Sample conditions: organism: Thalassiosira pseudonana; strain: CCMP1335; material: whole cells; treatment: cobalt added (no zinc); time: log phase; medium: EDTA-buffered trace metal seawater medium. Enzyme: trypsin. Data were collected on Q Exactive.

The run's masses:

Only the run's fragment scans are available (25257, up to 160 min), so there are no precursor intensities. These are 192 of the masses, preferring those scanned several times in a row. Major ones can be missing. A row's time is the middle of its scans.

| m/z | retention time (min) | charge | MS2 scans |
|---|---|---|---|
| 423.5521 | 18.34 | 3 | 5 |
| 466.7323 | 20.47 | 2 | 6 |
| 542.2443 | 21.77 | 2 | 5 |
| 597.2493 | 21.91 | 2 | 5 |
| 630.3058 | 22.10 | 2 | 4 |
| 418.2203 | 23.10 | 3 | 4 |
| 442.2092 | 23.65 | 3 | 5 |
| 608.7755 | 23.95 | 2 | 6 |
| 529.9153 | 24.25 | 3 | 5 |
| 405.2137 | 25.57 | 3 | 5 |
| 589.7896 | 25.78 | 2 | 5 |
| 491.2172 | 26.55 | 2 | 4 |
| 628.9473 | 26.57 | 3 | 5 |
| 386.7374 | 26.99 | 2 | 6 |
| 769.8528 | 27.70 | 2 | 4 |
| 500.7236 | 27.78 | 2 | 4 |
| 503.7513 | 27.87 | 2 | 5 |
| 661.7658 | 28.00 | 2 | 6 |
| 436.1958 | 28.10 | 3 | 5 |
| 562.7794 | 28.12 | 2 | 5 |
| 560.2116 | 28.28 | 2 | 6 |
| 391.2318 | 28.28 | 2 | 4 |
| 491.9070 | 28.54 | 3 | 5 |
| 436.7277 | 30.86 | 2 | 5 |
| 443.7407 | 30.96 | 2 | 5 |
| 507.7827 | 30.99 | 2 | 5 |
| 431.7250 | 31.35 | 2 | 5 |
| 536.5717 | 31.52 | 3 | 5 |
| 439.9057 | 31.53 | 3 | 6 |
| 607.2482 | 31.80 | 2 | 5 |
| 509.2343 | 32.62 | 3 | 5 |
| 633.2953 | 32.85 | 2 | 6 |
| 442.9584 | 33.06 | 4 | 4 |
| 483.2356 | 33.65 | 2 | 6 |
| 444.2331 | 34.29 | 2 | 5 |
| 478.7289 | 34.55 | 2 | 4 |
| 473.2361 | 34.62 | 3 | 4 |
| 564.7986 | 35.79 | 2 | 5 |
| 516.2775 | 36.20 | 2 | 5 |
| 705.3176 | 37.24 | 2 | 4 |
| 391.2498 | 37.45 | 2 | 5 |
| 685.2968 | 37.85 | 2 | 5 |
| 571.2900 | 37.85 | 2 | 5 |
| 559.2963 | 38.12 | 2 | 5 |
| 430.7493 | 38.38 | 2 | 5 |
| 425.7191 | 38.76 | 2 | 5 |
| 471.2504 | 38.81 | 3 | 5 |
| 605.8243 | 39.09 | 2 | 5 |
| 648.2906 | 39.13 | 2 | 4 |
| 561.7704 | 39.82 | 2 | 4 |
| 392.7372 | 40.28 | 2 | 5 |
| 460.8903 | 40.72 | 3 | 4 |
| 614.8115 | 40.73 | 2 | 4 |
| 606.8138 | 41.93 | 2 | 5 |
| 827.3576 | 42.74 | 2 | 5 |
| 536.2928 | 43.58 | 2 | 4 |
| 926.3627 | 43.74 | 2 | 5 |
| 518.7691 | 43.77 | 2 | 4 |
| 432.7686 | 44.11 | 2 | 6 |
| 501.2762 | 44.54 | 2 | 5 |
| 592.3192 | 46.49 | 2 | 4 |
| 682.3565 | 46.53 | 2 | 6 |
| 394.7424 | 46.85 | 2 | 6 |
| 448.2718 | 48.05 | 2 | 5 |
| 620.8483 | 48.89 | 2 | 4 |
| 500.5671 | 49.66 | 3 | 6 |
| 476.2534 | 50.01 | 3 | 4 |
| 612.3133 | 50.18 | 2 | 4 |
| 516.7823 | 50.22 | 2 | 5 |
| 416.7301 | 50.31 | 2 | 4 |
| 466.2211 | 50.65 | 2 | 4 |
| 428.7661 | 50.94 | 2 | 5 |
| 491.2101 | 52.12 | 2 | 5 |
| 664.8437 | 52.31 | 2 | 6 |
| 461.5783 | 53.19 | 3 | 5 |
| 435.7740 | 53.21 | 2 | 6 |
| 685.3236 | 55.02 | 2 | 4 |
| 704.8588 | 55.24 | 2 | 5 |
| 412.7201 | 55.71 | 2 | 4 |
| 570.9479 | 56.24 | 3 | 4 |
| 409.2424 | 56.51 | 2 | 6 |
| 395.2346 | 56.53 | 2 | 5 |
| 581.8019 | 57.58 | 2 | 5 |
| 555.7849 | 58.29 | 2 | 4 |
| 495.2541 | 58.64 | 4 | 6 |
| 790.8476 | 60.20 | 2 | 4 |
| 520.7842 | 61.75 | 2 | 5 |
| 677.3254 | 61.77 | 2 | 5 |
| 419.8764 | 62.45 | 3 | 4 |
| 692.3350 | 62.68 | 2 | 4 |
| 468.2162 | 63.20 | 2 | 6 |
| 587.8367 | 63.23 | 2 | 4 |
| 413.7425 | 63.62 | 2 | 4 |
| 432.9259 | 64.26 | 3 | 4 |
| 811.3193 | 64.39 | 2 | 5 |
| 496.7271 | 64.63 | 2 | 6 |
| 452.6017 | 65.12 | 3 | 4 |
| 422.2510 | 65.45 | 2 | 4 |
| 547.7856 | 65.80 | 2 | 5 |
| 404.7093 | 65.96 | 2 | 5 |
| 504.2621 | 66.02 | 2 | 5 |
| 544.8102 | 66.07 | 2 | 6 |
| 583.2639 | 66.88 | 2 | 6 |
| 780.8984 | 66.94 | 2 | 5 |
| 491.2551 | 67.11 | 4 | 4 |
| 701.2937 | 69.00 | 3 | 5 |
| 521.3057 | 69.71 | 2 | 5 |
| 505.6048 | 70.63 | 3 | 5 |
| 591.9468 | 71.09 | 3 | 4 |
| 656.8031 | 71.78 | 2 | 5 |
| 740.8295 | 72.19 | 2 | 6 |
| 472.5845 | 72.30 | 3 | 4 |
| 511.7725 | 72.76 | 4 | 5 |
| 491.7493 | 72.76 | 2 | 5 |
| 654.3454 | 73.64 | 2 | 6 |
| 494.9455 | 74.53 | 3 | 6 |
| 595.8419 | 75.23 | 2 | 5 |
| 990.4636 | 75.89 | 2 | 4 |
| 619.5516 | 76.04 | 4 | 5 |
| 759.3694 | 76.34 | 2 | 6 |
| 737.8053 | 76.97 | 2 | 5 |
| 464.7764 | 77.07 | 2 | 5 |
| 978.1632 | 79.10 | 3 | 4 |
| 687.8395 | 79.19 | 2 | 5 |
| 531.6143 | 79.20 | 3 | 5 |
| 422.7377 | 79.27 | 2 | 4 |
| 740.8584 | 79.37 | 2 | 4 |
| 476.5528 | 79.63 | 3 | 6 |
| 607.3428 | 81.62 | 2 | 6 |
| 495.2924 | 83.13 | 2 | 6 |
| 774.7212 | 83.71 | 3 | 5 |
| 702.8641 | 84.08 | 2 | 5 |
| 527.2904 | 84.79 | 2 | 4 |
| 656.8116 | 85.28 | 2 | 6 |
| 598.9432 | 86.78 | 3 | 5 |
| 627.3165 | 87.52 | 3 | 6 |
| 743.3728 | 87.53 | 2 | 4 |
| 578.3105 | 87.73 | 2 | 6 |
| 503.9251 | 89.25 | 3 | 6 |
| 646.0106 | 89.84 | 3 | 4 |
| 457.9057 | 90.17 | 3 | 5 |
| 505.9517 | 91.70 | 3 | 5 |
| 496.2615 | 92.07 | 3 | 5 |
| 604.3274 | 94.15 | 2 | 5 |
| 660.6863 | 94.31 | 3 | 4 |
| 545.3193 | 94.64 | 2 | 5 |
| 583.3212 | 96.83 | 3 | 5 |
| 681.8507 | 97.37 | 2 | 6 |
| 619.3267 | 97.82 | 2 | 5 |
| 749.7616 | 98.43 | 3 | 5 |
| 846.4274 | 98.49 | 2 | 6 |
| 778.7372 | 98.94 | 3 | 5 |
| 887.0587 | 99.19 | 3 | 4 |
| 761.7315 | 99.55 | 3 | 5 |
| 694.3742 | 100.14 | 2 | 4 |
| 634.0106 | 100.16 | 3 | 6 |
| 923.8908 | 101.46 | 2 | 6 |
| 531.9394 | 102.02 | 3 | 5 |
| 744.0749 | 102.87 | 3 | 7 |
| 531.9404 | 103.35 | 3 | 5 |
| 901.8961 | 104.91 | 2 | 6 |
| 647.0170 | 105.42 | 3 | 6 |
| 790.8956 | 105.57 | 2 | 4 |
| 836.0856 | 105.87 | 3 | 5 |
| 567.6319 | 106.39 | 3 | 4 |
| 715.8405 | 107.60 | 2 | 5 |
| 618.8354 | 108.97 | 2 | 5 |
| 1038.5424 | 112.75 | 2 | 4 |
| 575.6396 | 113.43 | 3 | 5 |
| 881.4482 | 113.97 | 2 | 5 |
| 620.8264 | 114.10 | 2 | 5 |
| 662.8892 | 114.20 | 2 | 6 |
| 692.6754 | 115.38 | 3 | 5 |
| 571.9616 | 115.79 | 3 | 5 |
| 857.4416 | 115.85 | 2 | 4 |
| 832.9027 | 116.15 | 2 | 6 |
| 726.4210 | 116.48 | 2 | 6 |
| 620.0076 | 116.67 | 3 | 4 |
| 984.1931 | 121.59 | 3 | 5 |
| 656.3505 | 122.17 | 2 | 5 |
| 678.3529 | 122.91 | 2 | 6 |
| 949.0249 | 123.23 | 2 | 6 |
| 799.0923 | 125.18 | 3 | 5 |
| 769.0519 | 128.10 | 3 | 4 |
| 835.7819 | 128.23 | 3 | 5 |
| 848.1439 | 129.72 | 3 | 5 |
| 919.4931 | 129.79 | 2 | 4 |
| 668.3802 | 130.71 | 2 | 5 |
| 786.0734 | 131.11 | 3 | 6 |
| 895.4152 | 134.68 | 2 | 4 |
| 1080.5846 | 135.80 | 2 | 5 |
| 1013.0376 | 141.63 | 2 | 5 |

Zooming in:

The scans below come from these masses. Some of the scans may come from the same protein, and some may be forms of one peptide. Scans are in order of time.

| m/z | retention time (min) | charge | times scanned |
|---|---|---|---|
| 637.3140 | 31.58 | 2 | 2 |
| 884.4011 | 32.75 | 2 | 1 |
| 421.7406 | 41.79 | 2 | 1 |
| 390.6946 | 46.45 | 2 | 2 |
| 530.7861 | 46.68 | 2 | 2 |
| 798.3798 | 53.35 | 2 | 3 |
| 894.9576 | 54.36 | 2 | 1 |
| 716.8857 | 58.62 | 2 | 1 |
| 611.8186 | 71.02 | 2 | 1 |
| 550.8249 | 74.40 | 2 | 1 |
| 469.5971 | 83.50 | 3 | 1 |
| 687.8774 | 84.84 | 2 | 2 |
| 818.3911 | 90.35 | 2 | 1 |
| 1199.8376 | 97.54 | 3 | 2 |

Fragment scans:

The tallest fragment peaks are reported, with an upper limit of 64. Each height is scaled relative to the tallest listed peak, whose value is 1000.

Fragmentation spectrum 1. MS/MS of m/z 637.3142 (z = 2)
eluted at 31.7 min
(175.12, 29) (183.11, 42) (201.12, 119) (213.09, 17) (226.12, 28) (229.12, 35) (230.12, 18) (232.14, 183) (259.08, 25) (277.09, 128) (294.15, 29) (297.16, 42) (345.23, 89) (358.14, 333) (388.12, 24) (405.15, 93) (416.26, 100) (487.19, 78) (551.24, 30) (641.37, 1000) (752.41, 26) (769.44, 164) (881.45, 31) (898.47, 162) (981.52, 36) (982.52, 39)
Top candidate: EVM[+15.9949]EQPQAIGR
P(correct): 0.99
Alternative assignments: none found
What each peak is:
175.12: y1
201.12: a2
226.12: int. QP
229.12: b2
232.14: y2
259.08: int. M[+15.9949]E-H2O
277.09: int. M[+15.9949]E
297.16: int. PQA
345.23: y3
358.14: b3-H2O
405.15: int. M[+15.9949]EQ
416.26: y4
487.19: b4-H2O
641.37: y6
752.41: y7-NH3
769.44: y7
881.45: y8-NH3
898.47: y8
981.52: y9-CH4SO
982.52: y9-CH4SO isotope

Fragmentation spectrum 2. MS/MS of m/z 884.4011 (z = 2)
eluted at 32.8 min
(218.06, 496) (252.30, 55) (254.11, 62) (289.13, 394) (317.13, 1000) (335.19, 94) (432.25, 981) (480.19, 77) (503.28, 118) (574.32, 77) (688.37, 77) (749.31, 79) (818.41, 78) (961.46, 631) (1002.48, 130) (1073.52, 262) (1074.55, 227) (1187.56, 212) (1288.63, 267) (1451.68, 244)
Top candidate: C[+57.0215]GVYTNAGQENAAPSTK
P(correct): 0.99
Alternative assignments: none found
What each peak is:
218.06: b2
289.13: a3
317.13: b3
335.19: y3
432.25: y4
480.19: b4
503.28: y5
574.32: y6
688.37: y7
749.31: b7-NH3
1002.48: y10
1073.52: y11
1187.56: y12
1288.63: y13
1451.68: y14

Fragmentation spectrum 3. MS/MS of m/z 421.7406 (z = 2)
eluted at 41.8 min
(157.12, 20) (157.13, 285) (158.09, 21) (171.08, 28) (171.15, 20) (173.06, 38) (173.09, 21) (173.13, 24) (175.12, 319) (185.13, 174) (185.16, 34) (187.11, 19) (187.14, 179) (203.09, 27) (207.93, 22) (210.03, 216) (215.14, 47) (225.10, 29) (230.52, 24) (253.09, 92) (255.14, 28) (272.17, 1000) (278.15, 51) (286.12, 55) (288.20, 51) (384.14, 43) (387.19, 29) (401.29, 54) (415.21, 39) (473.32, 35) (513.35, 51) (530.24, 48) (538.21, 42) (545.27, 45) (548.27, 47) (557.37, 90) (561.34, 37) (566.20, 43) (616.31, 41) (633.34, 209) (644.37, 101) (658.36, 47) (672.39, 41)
Top candidate: ALITGDPR
P(correct): 0.50
Alternative assignments: ALLTGDPR [0.50]
Mass alone cannot separate the I and L versions.
What each peak is (best match):
157.13: a2
158.09: y1-NH3
173.06: int. GD
175.12: y1
185.13: b2
187.14: int. IT-CO
215.14: int. IT
255.14: y2-NH3
272.17: y2
387.19: int. ITGD
545.27: y5
658.36: y6

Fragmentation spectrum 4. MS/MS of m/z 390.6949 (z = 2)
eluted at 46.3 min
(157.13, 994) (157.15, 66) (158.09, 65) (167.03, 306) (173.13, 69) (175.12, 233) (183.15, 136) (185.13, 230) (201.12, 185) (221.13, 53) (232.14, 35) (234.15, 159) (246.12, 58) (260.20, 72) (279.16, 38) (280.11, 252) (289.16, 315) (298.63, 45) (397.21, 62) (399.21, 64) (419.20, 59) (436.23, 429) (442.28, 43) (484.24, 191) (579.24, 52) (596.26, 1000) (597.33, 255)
Top candidate: ALC[+57.0215]FGGR
P(correct): 0.99
Alternative assignments: none found
What each peak is:
157.13: a2
158.09: y1-NH3
175.12: y1
185.13: b2
232.14: y2
289.16: y3
298.63: y5++
419.20: y4-NH3
436.23: y4
579.24: y5-NH3
596.26: y5

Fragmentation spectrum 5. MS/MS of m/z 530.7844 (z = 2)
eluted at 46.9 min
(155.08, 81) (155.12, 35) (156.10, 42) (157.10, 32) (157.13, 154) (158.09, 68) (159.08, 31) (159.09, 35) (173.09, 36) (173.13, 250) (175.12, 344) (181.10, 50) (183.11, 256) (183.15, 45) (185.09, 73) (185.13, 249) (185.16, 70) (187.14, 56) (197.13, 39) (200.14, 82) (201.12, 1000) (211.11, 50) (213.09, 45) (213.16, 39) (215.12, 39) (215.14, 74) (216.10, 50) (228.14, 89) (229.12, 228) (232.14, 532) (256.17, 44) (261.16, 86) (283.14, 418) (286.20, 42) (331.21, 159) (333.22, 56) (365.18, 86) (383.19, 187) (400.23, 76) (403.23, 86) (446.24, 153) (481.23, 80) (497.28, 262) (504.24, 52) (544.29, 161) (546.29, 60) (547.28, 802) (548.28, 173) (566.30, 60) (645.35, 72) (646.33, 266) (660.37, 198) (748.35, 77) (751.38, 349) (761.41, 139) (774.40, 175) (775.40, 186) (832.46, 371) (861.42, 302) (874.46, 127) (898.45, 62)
Top candidate: EVATITVDGR
P(correct): 0.98
Alternative assignments: none found
What each peak is:
155.08: int. AT-H2O
158.09: y1-NH3
173.09: int. AT
175.12: y1
187.14: int. TI-CO
197.13: int. TI-H2O
201.12: a2
211.11: b2-H2O
215.12: y2-NH3
215.14: int. TI
229.12: b2
232.14: y2
383.19: b4-H2O
446.24: y4
547.28: y5
660.37: y6
832.46: y8
Likely also present: YFGGAYAAGGK (2+, m/z 531.25): y3 261.16, y5 403.23, y9 751.38, y10 898.45

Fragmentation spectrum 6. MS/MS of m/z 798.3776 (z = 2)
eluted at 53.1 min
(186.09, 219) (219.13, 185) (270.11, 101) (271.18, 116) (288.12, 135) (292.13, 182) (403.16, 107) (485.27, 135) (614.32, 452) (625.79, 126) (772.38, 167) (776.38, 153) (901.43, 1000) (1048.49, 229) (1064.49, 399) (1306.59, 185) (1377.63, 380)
Top candidate: KGDIAESAEYQGGALS
P(correct): 0.90
Alternative assignments: none found
What each peak is:
186.09: int. QG
219.13: y2
270.11: int. AES-H2O
288.12: int. AES
292.13: int. YQ
485.27: b5
614.32: b6
772.38: b8
901.43: b9
1064.49: b10
1306.59: b13
1377.63: b14

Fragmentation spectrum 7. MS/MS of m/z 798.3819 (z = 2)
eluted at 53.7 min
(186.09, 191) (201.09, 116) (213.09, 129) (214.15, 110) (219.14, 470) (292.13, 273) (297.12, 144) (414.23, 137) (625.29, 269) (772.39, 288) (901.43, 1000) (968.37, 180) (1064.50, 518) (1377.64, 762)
The same precursor as scan 6. Shared peaks include that scan's b8, b9, b10, b14 and y2.
Top candidate: KGDIAESAEYQGGALS
P(correct): 0.90
Alternative assignments: none found
What each peak is:
186.09: int. QG
201.09: int. AE
219.14: y2
292.13: int. YQ
414.23: b4
625.29: b12++
772.39: b8
901.43: b9
1064.50: b10
1377.64: b14

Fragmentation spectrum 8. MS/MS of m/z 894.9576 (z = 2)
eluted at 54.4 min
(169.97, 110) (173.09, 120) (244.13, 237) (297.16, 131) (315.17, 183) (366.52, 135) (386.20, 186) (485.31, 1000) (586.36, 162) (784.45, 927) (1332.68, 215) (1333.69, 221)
Top candidate: TAAAAAGEQYAPTTPLQK
P(correct): 0.90
Alternative assignments: none found
What each peak is:
173.09: b2
244.13: b3
297.16: b4-H2O
315.17: b4
386.20: b5
485.31: y4
586.36: y5
784.45: y7
1332.68: y12
1333.69: y12 isotope

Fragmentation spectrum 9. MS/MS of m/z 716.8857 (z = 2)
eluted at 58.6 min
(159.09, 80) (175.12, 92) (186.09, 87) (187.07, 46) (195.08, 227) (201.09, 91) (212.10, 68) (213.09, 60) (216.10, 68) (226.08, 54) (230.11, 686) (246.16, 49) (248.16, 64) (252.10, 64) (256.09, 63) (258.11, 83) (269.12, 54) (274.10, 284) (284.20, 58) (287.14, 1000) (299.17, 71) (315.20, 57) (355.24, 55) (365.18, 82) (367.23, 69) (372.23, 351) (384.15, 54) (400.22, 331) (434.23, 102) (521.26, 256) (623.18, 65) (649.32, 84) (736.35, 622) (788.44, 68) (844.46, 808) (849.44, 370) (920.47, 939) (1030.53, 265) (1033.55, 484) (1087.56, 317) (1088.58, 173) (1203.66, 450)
Top candidate: TQGLIAISQSGETK
P(correct): 0.99
Alternative assignments: none found
What each peak is:
186.09: int. QG
187.07: int. GE
212.10: b2-H2O
213.09: b2-NH3
216.10: int. SQ
230.11: b2
248.16: y2
256.09: int. SGE-H2O
269.12: b3-H2O
274.10: int. SGE
284.20: int. GLI
287.14: b3
299.17: int. QGL
355.24: int. GLIA
372.23: a4
400.22: b4
434.23: y4
521.26: y5
649.32: y6
736.35: y7
849.44: y8
920.47: y9
1033.55: y10
1203.66: y12

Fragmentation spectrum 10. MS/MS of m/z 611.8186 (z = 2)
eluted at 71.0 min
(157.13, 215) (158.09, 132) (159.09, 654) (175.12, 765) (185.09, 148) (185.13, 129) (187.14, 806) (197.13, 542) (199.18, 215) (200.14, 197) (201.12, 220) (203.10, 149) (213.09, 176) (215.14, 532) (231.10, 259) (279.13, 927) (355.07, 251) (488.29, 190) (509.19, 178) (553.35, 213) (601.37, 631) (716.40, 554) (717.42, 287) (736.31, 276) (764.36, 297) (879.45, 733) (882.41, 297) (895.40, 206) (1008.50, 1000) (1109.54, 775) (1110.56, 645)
Top candidate: ITEYDLVVDR
P(correct): 0.99
Alternative assignments: none found
What each peak is:
158.09: y1-NH3
175.12: y1
187.14: a2
197.13: b2-H2O
203.10: int. TE-CO
213.09: int. TE-H2O
215.14: b2
231.10: int. TE
488.29: y4
509.19: int. TEYD
601.37: y5
716.40: y6
879.45: y7
1008.50: y8
1109.54: y9

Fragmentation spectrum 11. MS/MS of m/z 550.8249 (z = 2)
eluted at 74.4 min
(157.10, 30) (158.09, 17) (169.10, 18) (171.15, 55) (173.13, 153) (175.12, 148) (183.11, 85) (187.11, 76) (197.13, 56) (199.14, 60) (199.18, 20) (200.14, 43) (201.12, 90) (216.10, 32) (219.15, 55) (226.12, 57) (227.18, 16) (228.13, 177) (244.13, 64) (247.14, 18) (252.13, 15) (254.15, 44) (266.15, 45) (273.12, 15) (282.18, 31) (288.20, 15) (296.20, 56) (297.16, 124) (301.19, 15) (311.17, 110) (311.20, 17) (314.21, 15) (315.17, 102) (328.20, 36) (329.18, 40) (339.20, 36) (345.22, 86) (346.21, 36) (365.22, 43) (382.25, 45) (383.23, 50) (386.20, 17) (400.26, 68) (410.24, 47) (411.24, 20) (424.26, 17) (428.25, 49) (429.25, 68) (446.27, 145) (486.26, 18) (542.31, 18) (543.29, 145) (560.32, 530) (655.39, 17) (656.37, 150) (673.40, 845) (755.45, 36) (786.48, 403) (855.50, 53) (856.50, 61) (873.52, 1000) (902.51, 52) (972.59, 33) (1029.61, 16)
Top candidate: AGVSLLNTGIR
P(correct): 0.99
Alternative assignments: none found
What each peak is:
157.10: int. GV
158.09: y1-NH3
169.10: int. VS-H2O
173.13: int. SL-CO
175.12: y1
183.11: int. SL-H2O
187.11: int. VS
199.18: int. LL-CO
200.14: a3
201.12: int. SL
216.10: int. NT
226.12: int. GVS-H2O
227.18: int. LL
228.13: b3
244.13: int. GVS
273.12: int. NTG
288.20: y2
296.20: int. SLL-H2O
297.16: b4-H2O
311.17: int. LNT-H2O
314.21: int. SLL
315.17: b4
328.20: y3-NH3
329.18: int. LNT
345.22: y3
386.20: int. LNTG
400.26: a5
410.24: b5-H2O
428.25: b5
429.25: y4-NH3
446.27: y4
542.31: prec-NH3++
543.29: y5-NH3
560.32: y5
656.37: y6-NH3
673.40: y6
786.48: y7
855.50: y8-H2O
856.50: y8-NH3
873.52: y8
972.59: y9
1029.61: y10

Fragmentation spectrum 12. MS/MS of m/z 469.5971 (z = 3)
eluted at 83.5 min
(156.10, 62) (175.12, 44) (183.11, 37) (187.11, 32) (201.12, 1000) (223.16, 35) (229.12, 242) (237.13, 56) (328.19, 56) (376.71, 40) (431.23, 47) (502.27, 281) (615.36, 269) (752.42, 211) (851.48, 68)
Top candidate: DIIDVVHIAQQR
P(correct): 0.99
Alternative assignments: none found
What each peak is:
175.12: y1
201.12: a2
229.12: b2
237.13: int. VH
328.19: int. IDV
376.71: y6++
431.23: y3
502.27: y4
615.36: y5
752.42: y6
851.48: y7

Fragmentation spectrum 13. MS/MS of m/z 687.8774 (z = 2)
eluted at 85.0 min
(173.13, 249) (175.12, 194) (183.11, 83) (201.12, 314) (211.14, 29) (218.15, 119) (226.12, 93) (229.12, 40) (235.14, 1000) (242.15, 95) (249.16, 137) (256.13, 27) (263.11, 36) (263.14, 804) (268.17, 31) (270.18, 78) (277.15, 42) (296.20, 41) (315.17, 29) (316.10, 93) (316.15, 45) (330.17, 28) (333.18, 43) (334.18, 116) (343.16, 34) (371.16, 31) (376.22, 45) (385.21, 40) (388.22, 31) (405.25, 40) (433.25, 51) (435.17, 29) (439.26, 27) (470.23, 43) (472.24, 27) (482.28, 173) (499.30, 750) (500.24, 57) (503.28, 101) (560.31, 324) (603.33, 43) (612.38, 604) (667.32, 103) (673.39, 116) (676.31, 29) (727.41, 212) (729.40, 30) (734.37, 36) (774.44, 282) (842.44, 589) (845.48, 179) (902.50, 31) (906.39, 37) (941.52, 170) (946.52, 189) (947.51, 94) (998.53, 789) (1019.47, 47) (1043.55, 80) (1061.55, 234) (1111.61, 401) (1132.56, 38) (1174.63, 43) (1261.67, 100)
Top candidate: LSLDTATLGGLDAK
P(correct): 0.99
Alternative assignments: none found
What each peak is:
173.13: a2
183.11: b2-H2O
201.12: b2
218.15: y2
296.20: b3-H2O
315.17: y3-H2O
316.15: y3-NH3
330.17: int. LDT
333.18: y3
343.16: int. GGLD
503.28: y5
560.31: y6
673.39: y7
774.44: y8
845.48: y9
946.52: y10
1061.55: y11
1174.63: y12
1261.67: y13

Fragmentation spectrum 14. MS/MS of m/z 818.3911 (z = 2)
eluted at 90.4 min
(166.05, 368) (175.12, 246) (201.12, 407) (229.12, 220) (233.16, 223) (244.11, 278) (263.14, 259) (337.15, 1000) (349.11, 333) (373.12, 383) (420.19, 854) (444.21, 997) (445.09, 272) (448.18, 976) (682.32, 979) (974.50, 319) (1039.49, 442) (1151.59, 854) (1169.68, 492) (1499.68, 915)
Top candidate: no peptide assigned

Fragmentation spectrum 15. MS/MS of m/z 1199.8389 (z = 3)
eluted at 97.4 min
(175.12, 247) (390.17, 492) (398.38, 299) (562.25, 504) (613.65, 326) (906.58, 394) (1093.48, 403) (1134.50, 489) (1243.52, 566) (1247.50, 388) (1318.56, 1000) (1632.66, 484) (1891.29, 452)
Top candidate: TAFSDTMSC[+57.0215]LEPEYVAYGQEADENQAQEEER
P(correct): 0.60
Alternative assignments: other [0.40]
What each peak is:
175.12: y1
390.17: int. PEY
562.25: y4
1243.52: b11
1247.50: y10
1318.56: y11
1632.66: b14

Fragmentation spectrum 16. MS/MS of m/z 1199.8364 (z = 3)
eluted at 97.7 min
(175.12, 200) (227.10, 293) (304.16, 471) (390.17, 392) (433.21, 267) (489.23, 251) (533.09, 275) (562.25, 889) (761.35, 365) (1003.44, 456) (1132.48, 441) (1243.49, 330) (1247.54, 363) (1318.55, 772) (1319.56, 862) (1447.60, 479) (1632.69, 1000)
Top candidate: TAFSDTMSC[+57.0215]LEPEYVAYGQEADENQAQEEER
P(correct): 0.90
Alternative assignments: none found
What each peak is:
175.12: y1
227.10: int. EP
304.16: y2
390.17: int. PEY
433.21: y3
489.23: int. PEYV
562.25: y4
761.35: y6
1003.44: y8
1132.48: y9
1243.49: b11
1247.54: y10
1318.55: y11
1319.56: y11 isotope
1447.60: y12
1632.69: y14

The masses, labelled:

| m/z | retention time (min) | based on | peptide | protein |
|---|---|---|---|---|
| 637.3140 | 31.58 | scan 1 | EVM[+15.9949]EQPQAIGR | Glutamine--fructose-6-phosphate aminotransferase [isomerizing] (B8CDW8) |
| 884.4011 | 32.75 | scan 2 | C[+57.0215]GVYTNAGQENAAPSTK | Glutamine--fructose-6-phosphate aminotransferase [isomerizing] (B8CDW8) |
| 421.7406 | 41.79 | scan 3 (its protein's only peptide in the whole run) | ALITGDPR (I or L uncertain) | cGMP-dependent protein kinase (B8BWJ4) (rests on one peptide) |
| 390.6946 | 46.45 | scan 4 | ALC[+57.0215]FGGR | Glutamine--fructose-6-phosphate aminotransferase [isomerizing] (B8CDW8) |
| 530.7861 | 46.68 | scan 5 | EVATITVDGR | Glutamine--fructose-6-phosphate aminotransferase [isomerizing] (B8CDW8) |
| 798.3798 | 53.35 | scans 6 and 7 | KGDIAESAEYQGGALS | Uncharacterized protein (B8C680) |
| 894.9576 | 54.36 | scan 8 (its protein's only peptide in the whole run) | TAAAAAGEQYAPTTPLQK | Uncharacterized protein (B8BR59) (rests on one peptide) |
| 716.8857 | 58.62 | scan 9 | TQGLIAISQSGETK | Glutamine--fructose-6-phosphate aminotransferase [isomerizing] (B8CDW8) |
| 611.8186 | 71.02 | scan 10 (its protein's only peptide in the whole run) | ITEYDLVVDR | Uncharacterized protein (B8C2V2) (rests on one peptide) |
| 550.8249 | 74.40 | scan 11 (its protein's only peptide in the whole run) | AGVSLLNTGIR | V-type proton ATPase proteolipid subunit (B8LCT5) (rests on one peptide) |
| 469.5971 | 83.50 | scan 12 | DIIDVVHIAQQR | Glutamine--fructose-6-phosphate aminotransferase [isomerizing] (B8CDW8) |
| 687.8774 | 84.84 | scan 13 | LSLDTATLGGLDAK | Glutamine--fructose-6-phosphate aminotransferase [isomerizing] (B8CDW8) |
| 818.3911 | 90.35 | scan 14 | unlabelled | - |
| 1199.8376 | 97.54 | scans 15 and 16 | TAFSDTMSC[+57.0215]LEPEYVAYGQEADENQAQEEER | Uncharacterized protein (B8C680) |

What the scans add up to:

- Scans 1, 2, 4, 5, 9, 12 and 13: 7 peptides of Glutamine--fructose-6-phosphate aminotransferase [isomerizing] (GFA_2, B8CDW8, Thalassiosira pseudonana). These scans cover residues 304-313, 342-373, 432-457 and 478-494 of its 705 residues.
- Scans 6, 7 and 16: 2 peptides of Uncharacterized protein (THAPSDRAFT_23191, B8C680, Thalassiosira pseudonana). These scans cover residues 331-361 and 497-512 of its 512 residues. Scan 15 may belong here too.